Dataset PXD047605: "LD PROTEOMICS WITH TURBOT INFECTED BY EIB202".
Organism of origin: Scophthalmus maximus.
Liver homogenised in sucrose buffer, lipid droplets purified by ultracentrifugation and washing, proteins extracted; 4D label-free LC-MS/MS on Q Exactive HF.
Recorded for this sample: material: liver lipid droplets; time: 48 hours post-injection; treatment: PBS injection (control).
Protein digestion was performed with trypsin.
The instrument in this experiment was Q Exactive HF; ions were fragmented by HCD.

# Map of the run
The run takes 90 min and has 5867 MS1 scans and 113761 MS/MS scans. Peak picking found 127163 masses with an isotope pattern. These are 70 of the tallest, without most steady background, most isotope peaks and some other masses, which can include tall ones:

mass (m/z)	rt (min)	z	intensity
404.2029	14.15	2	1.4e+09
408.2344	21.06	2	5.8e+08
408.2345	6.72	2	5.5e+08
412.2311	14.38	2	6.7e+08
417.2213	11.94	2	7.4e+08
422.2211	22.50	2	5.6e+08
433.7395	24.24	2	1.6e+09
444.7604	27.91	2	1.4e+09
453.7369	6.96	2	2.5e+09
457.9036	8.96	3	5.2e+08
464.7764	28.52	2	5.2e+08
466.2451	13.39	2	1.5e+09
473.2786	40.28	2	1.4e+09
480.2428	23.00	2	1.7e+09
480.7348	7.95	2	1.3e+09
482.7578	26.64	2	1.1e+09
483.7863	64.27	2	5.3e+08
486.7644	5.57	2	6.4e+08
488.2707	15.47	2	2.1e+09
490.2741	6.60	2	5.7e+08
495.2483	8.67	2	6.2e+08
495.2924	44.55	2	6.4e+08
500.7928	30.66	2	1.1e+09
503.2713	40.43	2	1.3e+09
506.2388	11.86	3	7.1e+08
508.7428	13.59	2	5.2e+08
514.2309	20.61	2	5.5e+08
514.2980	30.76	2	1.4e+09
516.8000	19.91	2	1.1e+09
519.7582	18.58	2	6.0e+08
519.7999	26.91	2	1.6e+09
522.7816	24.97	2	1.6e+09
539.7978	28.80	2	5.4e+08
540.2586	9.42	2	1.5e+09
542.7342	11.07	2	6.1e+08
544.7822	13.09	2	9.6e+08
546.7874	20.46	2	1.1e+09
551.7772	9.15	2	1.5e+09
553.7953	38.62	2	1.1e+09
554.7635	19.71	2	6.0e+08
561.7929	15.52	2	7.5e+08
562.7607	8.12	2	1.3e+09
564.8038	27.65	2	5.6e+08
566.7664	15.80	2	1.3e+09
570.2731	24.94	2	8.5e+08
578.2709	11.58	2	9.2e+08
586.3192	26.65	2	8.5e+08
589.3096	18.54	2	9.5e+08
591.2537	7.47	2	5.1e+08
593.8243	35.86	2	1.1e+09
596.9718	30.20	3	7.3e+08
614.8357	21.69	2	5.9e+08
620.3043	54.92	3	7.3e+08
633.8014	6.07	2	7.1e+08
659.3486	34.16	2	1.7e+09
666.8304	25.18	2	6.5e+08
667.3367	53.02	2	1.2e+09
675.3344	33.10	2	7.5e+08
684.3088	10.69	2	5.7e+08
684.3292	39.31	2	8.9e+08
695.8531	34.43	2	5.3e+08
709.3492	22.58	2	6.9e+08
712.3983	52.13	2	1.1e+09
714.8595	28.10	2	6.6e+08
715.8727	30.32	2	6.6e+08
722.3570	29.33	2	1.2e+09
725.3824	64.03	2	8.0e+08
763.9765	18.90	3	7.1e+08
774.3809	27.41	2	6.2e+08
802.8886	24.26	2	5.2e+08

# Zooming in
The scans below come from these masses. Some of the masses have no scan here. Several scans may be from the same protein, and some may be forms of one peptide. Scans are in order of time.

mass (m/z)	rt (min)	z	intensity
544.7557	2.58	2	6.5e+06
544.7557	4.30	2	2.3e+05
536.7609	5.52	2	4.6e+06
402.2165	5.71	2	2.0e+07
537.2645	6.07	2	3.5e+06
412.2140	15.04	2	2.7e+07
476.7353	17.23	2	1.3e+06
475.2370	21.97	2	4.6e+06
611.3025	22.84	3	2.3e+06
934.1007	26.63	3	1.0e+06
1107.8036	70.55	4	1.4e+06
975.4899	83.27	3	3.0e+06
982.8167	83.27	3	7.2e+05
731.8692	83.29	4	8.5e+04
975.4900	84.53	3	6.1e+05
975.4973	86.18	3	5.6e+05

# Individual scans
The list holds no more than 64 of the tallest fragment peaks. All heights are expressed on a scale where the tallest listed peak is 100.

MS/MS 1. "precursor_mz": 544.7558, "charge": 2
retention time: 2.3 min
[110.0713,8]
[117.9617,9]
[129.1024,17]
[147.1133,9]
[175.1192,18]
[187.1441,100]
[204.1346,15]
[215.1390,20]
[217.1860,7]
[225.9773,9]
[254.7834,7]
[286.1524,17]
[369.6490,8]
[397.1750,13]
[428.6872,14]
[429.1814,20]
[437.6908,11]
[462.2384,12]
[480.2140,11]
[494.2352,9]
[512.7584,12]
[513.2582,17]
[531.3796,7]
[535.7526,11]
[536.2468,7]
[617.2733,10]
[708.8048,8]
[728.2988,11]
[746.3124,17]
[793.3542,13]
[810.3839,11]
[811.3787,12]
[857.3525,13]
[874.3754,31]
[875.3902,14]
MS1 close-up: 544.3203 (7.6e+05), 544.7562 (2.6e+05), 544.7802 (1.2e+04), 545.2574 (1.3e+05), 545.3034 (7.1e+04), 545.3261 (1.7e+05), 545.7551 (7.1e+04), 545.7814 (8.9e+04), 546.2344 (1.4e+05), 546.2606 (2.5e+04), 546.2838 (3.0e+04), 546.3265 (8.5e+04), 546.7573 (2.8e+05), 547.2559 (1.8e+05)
Possible identities:
* TLQEHM[Oxidation]EGK, near certain, 99%
Interpreted peaks: {"147.1133": "y1", "204.1346": "y2", "480.2140": "y4", "617.2733": "y5", "746.3124": "y6", "874.3754": "y7", "437.6908": "y7++", "494.2352": "y8++", "215.1390": "b2", "129.1024": "y1-H2O", "728.2988": "y6-H2O", "857.3525": "y7-NH3", "428.6872": "y7-H2O++", "429.1814": "y7-NH3++", "187.1441": "a2", "512.7584": "parent-CH4SO++", "535.7526": "parent-H2O++", "536.2468": "parent-NH3++", "110.0713": "H immonium"}

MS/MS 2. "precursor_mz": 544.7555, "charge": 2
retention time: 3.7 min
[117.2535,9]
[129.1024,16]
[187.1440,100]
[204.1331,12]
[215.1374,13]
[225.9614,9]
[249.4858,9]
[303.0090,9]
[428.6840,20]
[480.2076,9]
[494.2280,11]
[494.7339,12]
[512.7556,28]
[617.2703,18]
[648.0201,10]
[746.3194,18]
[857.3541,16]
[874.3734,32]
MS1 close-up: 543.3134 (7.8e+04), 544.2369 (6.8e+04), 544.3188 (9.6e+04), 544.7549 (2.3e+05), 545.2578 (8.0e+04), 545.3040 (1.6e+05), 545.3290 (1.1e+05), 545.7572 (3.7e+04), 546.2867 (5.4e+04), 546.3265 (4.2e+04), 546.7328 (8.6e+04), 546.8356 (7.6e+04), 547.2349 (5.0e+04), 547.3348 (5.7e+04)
The same precursor as scan 1. The peaks in common include that scan's b2, y2, y4, y5, y6, y7 and y8++.
Possible identities:
* TLQEHM[Oxidation]EGK, near certain, 99%
Interpreted peaks: {"204.1331": "y2", "480.2076": "y4", "617.2703": "y5", "746.3194": "y6", "874.3734": "y7", "494.2280": "y8++", "215.1374": "b2", "129.1024": "y1-H2O", "857.3541": "y7-NH3", "428.6840": "y7-H2O++", "187.1440": "a2", "512.7556": "parent-CH4SO++", "494.7339": "y8++ isotope"}

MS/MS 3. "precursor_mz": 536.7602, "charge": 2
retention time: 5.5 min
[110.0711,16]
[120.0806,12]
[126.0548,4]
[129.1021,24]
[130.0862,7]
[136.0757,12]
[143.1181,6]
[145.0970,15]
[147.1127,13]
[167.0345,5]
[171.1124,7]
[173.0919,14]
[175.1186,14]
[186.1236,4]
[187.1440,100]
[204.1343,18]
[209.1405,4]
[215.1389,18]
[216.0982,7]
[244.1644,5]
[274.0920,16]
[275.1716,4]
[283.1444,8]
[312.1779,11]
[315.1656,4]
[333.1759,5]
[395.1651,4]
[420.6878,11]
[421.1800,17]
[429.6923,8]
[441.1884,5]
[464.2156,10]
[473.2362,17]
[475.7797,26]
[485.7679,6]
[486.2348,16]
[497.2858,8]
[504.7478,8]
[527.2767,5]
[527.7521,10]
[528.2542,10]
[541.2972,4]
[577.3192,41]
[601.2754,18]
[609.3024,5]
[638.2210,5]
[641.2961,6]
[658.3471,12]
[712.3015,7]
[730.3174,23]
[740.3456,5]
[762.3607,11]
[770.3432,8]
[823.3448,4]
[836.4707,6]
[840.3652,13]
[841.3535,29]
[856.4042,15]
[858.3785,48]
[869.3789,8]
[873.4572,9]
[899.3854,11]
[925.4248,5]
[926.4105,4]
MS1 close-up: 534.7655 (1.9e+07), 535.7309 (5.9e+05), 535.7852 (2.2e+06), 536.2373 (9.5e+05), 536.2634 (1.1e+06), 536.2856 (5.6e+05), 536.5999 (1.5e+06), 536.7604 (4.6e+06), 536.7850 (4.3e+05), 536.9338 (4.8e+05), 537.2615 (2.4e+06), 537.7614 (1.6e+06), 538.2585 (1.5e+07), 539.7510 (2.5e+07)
Against scan 2, the neutral mass is about 15.99 Da lighter. The peaks in common include scan 2's b2 and y2. Moved by the same mass, divided by the ion's charge: that scan's y4 to 464.2156, y5 to 601.2754, y6 to 730.3174, y7 to 858.3785, y8++ to 486.2348.
Possible identities:
* TLQEHMEGK, near certain, 99%
Interpreted peaks: {"147.1127": "y1", "204.1343": "y2", "333.1759": "y3", "464.2156": "y4", "601.2754": "y5", "730.3174": "y6", "858.3785": "y7", "429.6923": "y7++", "486.2348": "y8++", "215.1389": "b2", "609.3024": "b5", "740.3456": "b6", "869.3789": "b7", "926.4105": "b8", "129.1021": "y1-H2O", "130.0862": "y1-NH3", "186.1236": "y2-H2O", "315.1656": "y3-H2O", "712.3015": "y6-H2O", "840.3652": "y7-H2O", "841.3535": "y7-NH3", "420.6878": "y7-H2O++", "421.1800": "y7-NH3++", "187.1440": "a2", "527.7521": "parent-H2O++", "395.1651": "int QEH", "110.0711": "H immonium", "528.2542": "parent-H2O++ isotope"}

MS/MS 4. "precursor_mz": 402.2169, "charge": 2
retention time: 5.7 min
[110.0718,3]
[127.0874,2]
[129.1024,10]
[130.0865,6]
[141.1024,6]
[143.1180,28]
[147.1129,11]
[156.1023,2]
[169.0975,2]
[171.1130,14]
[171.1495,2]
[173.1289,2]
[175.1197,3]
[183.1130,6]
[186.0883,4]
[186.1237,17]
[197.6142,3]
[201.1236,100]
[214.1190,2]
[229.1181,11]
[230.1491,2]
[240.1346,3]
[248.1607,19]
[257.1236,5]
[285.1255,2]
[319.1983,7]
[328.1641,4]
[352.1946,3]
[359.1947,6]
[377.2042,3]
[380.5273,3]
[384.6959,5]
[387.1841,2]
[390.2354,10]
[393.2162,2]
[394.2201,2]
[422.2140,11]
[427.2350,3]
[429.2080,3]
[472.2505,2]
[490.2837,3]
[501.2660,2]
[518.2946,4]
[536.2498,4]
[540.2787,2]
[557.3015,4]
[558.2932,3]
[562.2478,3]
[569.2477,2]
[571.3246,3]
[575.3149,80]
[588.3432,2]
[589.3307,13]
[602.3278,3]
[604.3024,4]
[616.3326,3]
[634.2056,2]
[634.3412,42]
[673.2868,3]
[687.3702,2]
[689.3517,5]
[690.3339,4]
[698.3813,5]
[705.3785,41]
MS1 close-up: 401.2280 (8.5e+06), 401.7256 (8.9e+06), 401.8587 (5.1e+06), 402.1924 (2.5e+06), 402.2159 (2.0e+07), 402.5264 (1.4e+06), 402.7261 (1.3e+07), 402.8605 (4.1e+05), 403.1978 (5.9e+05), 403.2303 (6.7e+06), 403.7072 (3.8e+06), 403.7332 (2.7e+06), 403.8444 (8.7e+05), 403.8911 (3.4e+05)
Possible identities:
* DLGQAATK, near certain, 99%
Interpreted peaks: {"147.1129": "y1", "248.1607": "y2", "319.1983": "y3", "390.2354": "y4", "518.2946": "y5", "575.3149": "y6", "229.1181": "b2", "129.1024": "y1-H2O", "130.0865": "y1-NH3", "230.1491": "y2-H2O", "501.2660": "y5-NH3", "557.3015": "y6-H2O", "558.2932": "y6-NH3", "201.1236": "a2", "393.2162": "parent-H2O++", "143.1180": "int LG-CO", "171.1130": "int LG", "186.0883": "int GQ", "257.1236": "int GQA", "328.1641": "int GQAA"}

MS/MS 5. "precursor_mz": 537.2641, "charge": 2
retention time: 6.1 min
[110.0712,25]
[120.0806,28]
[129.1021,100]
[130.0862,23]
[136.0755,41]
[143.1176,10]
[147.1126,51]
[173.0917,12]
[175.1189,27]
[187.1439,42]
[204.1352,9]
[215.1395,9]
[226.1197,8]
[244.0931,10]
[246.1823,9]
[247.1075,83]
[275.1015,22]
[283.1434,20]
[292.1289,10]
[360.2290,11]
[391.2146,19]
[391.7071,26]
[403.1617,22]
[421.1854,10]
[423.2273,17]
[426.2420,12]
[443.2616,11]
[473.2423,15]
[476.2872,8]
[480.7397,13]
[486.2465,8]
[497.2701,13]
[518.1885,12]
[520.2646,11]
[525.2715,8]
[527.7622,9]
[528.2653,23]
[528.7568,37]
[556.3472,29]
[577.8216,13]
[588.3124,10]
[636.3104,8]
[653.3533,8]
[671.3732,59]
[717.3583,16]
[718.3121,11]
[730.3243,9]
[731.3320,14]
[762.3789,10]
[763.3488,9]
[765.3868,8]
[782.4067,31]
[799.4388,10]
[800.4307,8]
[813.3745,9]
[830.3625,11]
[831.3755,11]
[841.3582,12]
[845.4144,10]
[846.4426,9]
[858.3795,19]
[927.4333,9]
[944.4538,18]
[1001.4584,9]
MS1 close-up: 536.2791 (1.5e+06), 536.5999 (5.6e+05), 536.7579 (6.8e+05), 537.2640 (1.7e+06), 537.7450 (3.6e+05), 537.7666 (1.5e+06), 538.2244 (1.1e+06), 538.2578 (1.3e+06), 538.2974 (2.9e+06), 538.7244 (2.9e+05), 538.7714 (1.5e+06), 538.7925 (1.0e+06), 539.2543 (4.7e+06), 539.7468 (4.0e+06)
Possible identities:
* TLQEHMEGK isolated at M+1, toss-up, 50%
* something else, toss-up, 50%
Interpreted peaks: {"147.1126": "y1", "204.1352": "y2", "730.3243": "y6", "858.3795": "y7", "215.1395": "b2", "129.1021": "y1-H2O", "130.0862": "y1-NH3", "841.3582": "y7-NH3", "421.1854": "y7-NH3++", "187.1439": "a2", "527.7622": "parent-H2O++", "110.0712": "H immonium", "528.2653": "parent-H2O++ isotope", "731.3320": "y6 isotope"}

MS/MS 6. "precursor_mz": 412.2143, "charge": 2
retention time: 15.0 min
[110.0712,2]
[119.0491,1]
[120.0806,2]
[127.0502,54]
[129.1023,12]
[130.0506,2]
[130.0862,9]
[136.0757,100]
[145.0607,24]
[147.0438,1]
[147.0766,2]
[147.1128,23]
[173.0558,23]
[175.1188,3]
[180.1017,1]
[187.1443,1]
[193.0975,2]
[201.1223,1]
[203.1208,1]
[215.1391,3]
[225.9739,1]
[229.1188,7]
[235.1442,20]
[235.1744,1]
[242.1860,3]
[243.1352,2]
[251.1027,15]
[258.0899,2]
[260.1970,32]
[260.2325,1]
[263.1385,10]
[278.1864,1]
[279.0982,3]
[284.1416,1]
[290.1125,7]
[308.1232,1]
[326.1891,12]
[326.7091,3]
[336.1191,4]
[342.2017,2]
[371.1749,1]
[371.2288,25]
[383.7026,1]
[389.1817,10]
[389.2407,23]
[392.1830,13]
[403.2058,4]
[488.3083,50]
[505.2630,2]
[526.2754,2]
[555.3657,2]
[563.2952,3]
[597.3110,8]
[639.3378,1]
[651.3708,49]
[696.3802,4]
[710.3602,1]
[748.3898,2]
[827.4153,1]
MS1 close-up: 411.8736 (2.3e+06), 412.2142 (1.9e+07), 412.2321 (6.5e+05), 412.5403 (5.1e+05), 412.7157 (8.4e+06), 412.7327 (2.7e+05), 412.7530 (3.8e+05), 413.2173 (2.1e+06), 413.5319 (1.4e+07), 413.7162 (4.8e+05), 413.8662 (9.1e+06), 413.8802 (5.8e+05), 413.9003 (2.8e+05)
Possible identities:
* GDYVELK, near certain, 99%
Interpreted peaks: {"147.1128": "y1", "260.1970": "y2", "389.2407": "y3", "488.3083": "y4", "651.3708": "y5", "326.1891": "y5++", "383.7026": "y6++", "173.0558": "b2", "336.1191": "b3", "129.1023": "y1-H2O", "130.0862": "y1-NH3", "242.1860": "y2-H2O", "371.2288": "y3-H2O", "748.3898": "y6-H2O", "145.0607": "a2", "308.1232": "a3", "403.2058": "parent-H2O++", "201.1223": "int VE-CO", "215.1391": "int EL-CO", "229.1188": "int VE", "243.1352": "int EL", "251.1027": "int DY-CO", "279.0982": "int DY", "342.2017": "int VEL", "392.1830": "int YVE", "505.2630": "int YVEL", "136.0757": "Y immonium"}
Apparently also in the isolation window: YVGSMVADVHR (3+, m/z 411.87): y1 175.1188, b2 263.1385, y4 526.2754, y5 597.3110, y6 696.3802, y7 827.4153

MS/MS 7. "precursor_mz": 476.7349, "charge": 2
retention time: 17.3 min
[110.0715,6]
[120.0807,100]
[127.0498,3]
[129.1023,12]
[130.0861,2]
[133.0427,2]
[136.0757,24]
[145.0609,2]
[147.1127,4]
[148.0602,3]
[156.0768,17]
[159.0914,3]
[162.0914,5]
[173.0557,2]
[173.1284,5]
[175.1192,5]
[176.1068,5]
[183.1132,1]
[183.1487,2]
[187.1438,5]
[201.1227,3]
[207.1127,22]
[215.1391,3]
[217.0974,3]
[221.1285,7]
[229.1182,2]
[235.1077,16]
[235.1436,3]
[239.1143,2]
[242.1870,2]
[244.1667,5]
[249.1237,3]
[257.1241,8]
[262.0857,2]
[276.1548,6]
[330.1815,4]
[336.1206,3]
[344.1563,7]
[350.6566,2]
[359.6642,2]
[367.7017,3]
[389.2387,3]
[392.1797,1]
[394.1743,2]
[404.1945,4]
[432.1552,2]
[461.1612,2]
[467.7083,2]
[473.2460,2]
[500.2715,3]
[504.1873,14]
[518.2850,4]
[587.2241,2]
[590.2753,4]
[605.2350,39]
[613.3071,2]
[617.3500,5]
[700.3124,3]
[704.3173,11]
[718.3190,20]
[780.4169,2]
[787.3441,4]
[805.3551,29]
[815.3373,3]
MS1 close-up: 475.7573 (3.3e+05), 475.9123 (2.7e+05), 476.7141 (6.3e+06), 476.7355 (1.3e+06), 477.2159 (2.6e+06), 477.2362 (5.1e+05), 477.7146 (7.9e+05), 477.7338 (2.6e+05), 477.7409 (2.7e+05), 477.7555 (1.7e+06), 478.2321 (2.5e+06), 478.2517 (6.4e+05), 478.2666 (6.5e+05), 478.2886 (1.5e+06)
Against scan 6, this peptide measures about 129.04 Da heavier. Shared peaks include scan 6's b2 and b3. Shifted by that mass: that scan's y1 to 276.1548 (y2 here), y2 to 389.2387 (y3 here), y3 to 518.2850 (y4 here), y4 to 617.3500 (y5 here), y5 to 780.4169 (y6 here).
Possible identities:
* GDYVELKE, very likely, 85%
* something else, long shot, 15%
Interpreted peaks: {"148.0602": "y1", "276.1548": "y2", "389.2387": "y3", "518.2850": "y4", "617.3500": "y5", "780.4169": "y6", "173.0557": "b2", "336.1206": "b3", "500.2715": "y4-H2O", "145.0609": "a2", "136.0757": "Y immonium"}

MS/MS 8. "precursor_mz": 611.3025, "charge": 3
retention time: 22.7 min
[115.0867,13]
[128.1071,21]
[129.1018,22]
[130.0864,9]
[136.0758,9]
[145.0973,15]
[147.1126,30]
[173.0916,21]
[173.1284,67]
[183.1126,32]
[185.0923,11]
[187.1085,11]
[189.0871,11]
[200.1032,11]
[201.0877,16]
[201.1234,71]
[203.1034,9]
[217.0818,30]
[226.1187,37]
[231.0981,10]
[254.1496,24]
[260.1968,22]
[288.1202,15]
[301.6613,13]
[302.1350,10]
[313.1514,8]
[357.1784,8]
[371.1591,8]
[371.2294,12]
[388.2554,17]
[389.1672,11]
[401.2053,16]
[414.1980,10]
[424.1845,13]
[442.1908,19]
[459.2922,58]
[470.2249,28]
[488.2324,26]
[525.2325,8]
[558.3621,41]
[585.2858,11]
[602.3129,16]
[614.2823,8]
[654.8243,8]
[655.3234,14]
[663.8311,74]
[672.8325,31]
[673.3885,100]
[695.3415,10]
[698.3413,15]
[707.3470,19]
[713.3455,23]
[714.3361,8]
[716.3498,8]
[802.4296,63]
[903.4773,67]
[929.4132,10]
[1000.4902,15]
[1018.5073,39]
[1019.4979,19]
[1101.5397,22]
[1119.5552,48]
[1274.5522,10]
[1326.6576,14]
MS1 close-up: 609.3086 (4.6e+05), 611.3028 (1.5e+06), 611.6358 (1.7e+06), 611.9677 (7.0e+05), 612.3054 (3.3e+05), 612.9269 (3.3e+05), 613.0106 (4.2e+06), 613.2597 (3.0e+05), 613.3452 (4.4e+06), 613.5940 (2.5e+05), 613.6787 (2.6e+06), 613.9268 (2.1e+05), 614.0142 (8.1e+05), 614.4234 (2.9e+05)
Possible identities:
* VTAESPQTDTEDVAQLK, near certain, 99%
Interpreted peaks: {"147.1126": "y1", "260.1968": "y2", "388.2554": "y3", "459.2922": "y4", "558.3621": "y5", "673.3885": "y6", "802.4296": "y7", "903.4773": "y8", "1018.5073": "y9", "1119.5552": "y10", "672.8325": "y12++", "716.3498": "y13++", "201.1234": "b2", "401.2053": "b4", "488.2324": "b5", "585.2858": "b6", "713.3455": "b7", "929.4132": "b9", "1274.5522": "b12", "129.1018": "y1-H2O", "130.0864": "y1-NH3", "371.2294": "y3-NH3", "1000.4902": "y9-H2O", "1101.5397": "y10-H2O", "1326.6576": "y12-H2O", "663.8311": "y12-H2O++", "707.3470": "y13-H2O++", "183.1126": "b2-H2O", "254.1496": "b3-H2O", "470.2249": "b5-H2O", "695.3415": "b7-H2O", "173.1284": "a2", "145.0973": "int TA-CO", "173.0916": "int TA", "185.0923": "int SP", "189.0871": "int ES-CO", "200.1032": "int AQ", "201.0877": "int AE", "203.1034": "int TE-CO", "217.0818": "int ES", "226.1187": "int PQ", "231.0981": "int TE", "288.1202": "int AES", "302.1350": "int TAE", "313.1514": "int SPQ", "389.1672": "int TAES", "414.1980": "int SPQT", "442.1908": "int ESPQ"}

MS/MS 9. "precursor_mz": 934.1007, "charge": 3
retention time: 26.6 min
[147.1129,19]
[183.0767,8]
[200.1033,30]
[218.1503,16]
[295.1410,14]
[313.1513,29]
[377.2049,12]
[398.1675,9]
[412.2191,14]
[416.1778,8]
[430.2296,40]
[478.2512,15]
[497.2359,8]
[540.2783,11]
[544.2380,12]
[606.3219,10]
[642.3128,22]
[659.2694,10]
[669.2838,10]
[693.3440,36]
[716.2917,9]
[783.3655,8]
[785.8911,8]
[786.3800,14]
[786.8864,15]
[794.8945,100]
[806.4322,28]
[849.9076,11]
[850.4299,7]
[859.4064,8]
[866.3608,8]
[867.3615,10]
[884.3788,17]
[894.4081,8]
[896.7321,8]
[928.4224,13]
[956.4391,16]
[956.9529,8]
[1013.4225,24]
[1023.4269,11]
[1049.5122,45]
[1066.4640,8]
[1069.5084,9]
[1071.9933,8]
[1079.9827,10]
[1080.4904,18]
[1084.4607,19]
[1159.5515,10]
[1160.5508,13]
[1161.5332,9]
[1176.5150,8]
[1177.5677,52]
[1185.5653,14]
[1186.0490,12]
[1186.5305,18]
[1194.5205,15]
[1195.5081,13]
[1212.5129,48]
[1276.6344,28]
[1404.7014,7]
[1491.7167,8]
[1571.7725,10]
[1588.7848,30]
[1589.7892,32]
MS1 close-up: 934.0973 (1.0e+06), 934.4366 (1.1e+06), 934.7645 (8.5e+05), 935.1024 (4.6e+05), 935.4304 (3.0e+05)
Possible identities:
* AQSEQN[Deamidated]GPAEAQPSQVQNELSQTTEK, near certain, 99%
Interpreted peaks: {"147.1129": "y1", "377.2049": "y3", "478.2512": "y4", "693.3440": "y6", "806.4322": "y7", "1049.5122": "y9", "1177.5677": "y10", "1276.6344": "y11", "1404.7014": "y12", "1491.7167": "y13", "1588.7848": "y14", "794.8945": "y14++", "200.1033": "b2", "416.1778": "b4", "544.2380": "b5", "659.2694": "b6", "716.2917": "b7", "884.3788": "b9", "1013.4225": "b10", "1084.4607": "b11", "1212.5129": "b12", "295.1410": "y5-NH3++", "1159.5515": "y10-H2O", "1160.5508": "y10-NH3", "1571.7725": "y14-NH3", "785.8911": "y14-H2O++", "786.3800": "y14-NH3++", "183.0767": "b2-NH3", "398.1675": "b4-H2O", "866.3608": "b9-H2O", "867.3615": "b9-NH3", "1194.5205": "b12-H2O", "928.4224": "parent-NH3+++", "313.1513": "int QPS", "412.2191": "int PSQV", "430.2296": "int LSQT", "497.2359": "int PAEAQ", "540.2783": "int PSQVQ", "786.8864": "y14-NH3++ isotope", "1589.7892": "y14 isotope"}

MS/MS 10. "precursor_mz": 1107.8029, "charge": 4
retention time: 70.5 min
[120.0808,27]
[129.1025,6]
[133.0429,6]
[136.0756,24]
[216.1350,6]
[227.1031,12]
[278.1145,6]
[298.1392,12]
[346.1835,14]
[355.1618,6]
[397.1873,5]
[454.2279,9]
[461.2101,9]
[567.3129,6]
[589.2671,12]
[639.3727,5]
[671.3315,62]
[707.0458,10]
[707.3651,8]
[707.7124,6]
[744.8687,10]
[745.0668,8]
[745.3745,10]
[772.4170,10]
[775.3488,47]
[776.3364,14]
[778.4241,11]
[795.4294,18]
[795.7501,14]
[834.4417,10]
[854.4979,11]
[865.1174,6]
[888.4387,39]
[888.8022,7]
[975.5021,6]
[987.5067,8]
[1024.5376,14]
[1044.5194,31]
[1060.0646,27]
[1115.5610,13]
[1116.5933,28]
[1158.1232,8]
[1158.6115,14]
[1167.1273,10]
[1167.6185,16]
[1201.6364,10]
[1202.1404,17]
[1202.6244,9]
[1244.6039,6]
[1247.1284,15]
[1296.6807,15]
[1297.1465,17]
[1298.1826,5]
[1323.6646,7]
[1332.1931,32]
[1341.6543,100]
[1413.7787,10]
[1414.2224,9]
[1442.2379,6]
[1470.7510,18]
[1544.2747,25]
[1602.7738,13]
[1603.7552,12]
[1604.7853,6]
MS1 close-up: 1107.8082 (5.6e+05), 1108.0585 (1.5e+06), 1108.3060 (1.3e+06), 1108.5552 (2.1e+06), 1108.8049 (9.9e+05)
Possible identities: not identified

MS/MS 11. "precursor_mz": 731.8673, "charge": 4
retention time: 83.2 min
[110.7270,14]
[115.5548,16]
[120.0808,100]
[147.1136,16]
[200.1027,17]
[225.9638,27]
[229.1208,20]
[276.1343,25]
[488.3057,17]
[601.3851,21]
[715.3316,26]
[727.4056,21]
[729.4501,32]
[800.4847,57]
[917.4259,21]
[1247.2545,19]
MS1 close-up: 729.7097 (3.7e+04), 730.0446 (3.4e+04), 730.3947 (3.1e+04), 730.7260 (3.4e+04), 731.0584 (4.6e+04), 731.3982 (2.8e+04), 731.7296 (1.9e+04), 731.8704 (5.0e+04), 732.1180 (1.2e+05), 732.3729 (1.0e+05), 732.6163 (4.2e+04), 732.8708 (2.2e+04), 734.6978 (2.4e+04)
Possible identities:
* QQLSEEFEQAQSTITEFQAQLDLLK, very likely, 90%
Interpreted peaks: {"147.1136": "y1", "488.3057": "y4", "601.3851": "y5", "729.4501": "y6", "800.4847": "y7", "715.3316": "b6", "200.1027": "int QA", "276.1343": "int FQ", "120.0808": "F immonium"}

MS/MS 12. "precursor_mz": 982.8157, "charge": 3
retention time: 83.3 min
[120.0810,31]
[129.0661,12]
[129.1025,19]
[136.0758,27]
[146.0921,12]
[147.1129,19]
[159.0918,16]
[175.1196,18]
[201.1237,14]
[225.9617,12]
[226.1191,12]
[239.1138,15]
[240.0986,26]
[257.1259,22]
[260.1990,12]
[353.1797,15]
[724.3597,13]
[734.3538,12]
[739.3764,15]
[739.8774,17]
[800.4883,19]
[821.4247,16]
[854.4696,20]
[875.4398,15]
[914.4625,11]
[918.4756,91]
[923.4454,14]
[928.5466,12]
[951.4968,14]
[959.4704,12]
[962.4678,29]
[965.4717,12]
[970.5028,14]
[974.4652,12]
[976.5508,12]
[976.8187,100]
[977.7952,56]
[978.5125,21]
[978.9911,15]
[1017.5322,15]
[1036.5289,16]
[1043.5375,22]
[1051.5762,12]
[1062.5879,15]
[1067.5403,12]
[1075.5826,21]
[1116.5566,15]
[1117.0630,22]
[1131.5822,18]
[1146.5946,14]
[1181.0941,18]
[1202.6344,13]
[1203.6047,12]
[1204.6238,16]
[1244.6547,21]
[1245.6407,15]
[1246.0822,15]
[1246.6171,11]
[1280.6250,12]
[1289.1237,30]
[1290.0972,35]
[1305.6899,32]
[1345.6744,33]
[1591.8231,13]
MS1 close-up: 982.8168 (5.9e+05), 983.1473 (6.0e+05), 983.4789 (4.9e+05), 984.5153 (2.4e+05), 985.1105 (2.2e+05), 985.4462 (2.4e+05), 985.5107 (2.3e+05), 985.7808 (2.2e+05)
Possible identities:
* QQLSEEFEQAQSTITEFQAQLDLLK with a sodium ion in place of a proton (+21.982 Da); the site is not settled, toss-up, 40%
* something else, toss-up, 60%
Interpreted peaks: {"147.1129": "y1", "260.1990": "y2", "800.4883": "y7", "928.5466": "y8", "914.4625": "y16++", "978.5125": "y17++", "1116.5566": "y19++", "1181.0941": "y20++", "1289.1237": "y22++", "1345.6744": "y23++", "257.1259": "b2", "129.1025": "y1-H2O", "1280.6250": "y22-NH3++", "239.1138": "b2-H2O", "240.0986": "b2-NH3", "353.1797": "b3-NH3", "976.8187": "parent-H2O+++", "120.0810": "F immonium", "1117.0630": "y19++ isotope"}

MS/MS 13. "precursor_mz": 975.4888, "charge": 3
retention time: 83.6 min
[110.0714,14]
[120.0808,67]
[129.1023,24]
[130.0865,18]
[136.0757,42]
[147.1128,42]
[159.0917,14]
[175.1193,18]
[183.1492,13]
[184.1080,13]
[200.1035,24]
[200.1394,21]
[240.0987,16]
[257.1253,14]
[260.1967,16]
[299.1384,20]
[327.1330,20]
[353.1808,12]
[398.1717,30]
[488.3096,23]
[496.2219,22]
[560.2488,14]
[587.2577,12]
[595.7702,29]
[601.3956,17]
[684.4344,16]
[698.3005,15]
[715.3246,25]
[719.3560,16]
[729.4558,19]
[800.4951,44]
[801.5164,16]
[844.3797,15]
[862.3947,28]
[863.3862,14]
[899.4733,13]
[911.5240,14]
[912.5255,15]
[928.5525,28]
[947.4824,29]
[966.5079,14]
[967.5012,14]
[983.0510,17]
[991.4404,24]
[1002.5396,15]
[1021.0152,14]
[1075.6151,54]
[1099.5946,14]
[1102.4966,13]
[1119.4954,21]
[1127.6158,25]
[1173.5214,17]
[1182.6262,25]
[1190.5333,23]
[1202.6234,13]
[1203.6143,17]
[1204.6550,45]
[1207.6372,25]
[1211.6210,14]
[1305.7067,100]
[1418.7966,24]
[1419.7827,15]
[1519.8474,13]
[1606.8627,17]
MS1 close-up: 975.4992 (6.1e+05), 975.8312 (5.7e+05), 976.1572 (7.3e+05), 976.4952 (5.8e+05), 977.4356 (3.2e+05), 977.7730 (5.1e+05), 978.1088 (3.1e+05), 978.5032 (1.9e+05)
The same neutral mass as scan 11, in a different charge state and at about the same time. The peaks in common include that scan's b6, y1, y4, y5, y6 and y7.
Possible identities:
* QQLSEEFEQAQSTITEFQAQLDLLK, near certain, 99%
Interpreted peaks: {"147.1128": "y1", "260.1967": "y2", "488.3096": "y4", "601.3956": "y5", "729.4558": "y6", "800.4951": "y7", "928.5525": "y8", "1075.6151": "y9", "1204.6550": "y10", "1305.7067": "y11", "1418.7966": "y12", "1519.8474": "y13", "1606.8627": "y14", "967.5012": "y17++", "257.1253": "b2", "715.3246": "b6", "862.3947": "b7", "991.4404": "b8", "1119.4954": "b9", "1190.5333": "b10", "129.1023": "y1-H2O", "130.0865": "y1-NH3", "911.5240": "y8-NH3", "240.0987": "b2-NH3", "353.1808": "b3-NH3", "698.3005": "b6-NH3", "844.3797": "b7-H2O", "1173.5214": "b10-NH3", "200.1035": "int QA", "120.0808": "F immonium", "912.5255": "y8-NH3 isotope"}

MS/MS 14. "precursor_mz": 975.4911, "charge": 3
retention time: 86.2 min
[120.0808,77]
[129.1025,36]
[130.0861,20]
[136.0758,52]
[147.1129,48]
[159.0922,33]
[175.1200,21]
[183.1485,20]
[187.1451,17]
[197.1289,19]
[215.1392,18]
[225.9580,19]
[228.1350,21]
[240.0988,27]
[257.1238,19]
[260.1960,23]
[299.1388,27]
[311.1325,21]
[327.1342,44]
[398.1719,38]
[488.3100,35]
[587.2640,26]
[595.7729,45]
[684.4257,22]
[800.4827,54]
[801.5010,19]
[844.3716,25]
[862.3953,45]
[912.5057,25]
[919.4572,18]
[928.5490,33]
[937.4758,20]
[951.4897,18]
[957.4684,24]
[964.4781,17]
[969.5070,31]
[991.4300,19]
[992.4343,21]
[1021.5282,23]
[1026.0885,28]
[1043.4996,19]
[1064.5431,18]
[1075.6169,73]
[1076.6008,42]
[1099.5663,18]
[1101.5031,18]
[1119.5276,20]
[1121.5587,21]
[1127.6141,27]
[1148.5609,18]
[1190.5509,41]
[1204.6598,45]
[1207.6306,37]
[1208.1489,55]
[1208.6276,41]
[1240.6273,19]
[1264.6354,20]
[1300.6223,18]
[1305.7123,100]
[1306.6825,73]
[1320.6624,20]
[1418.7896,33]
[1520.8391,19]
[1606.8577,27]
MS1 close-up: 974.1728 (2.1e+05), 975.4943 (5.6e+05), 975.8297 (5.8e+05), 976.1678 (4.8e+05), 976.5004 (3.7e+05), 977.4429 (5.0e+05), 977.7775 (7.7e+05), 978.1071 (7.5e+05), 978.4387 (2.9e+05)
Same precursor as scan 13, but 3 min later. Recurring here: that scan's y4, y7, y8, y9, y10, y11, y12 and y14.
Possible identities:
* QQLSEEFEQAQSTITEFQAQLDLLK, near certain, 99%
Interpreted peaks: {"147.1129": "y1", "260.1960": "y2", "187.1451": "y3++", "488.3100": "y4", "800.4827": "y7", "928.5490": "y8", "1075.6169": "y9", "1204.6598": "y10", "1305.7123": "y11", "1418.7896": "y12", "1606.8577": "y14", "257.1238": "b2", "862.3953": "b7", "991.4300": "b8", "1190.5509": "b10", "129.1025": "y1-H2O", "130.0861": "y1-NH3", "240.0988": "b2-NH3", "844.3716": "b7-H2O", "1101.5031": "b9-H2O", "120.0808": "F immonium", "992.4343": "b8 isotope"}

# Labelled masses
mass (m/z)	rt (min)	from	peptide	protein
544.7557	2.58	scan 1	TLQEHM[Oxidation]EGK	rrbp1a
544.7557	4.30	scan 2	TLQEHM[Oxidation]EGK	rrbp1a
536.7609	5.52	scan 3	TLQEHMEGK	rrbp1a
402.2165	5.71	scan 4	DLGQAATK	rrbp1a
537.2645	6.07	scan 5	TLQEHMEGK isolated at M+1 (uncertain)	rrbp1a, if the peptide is right
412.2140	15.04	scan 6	GDYVELK	rrbp1a
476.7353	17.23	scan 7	GDYVELKE	rrbp1a
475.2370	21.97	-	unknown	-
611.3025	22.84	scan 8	VTAESPQTDTEDVAQLK	rrbp1a
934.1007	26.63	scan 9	AQSEQN[Deamidated]GPAEAQPSQVQNELSQTTEK	rrbp1a
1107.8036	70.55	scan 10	unknown	-
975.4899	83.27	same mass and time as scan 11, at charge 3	QQLSEEFEQAQSTITEFQAQLDLLK	rrbp1a
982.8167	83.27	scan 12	QQLSEEFEQAQSTITEFQAQLDLLK plus a sodium ion in place of a proton (+21.982 Da), site not determined (only a guess)	rrbp1a, if the peptide is right
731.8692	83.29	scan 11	QQLSEEFEQAQSTITEFQAQLDLLK	rrbp1a
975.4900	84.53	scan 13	QQLSEEFEQAQSTITEFQAQLDLLK	rrbp1a
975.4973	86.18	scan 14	QQLSEEFEQAQSTITEFQAQLDLLK	rrbp1a

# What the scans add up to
- Scans 1, 2, 3, 4, 6, 7, 8, 9, 11, 13 and 14: 7 peptides of Ribosome binding protein 1a (rrbp1a, A0A8D3AB82). These scans cover residues 1009-1034, 1043-1084, 1096-1103 and 1124-1140 of its 1144 residues. Scans 5 and 12 may belong here too.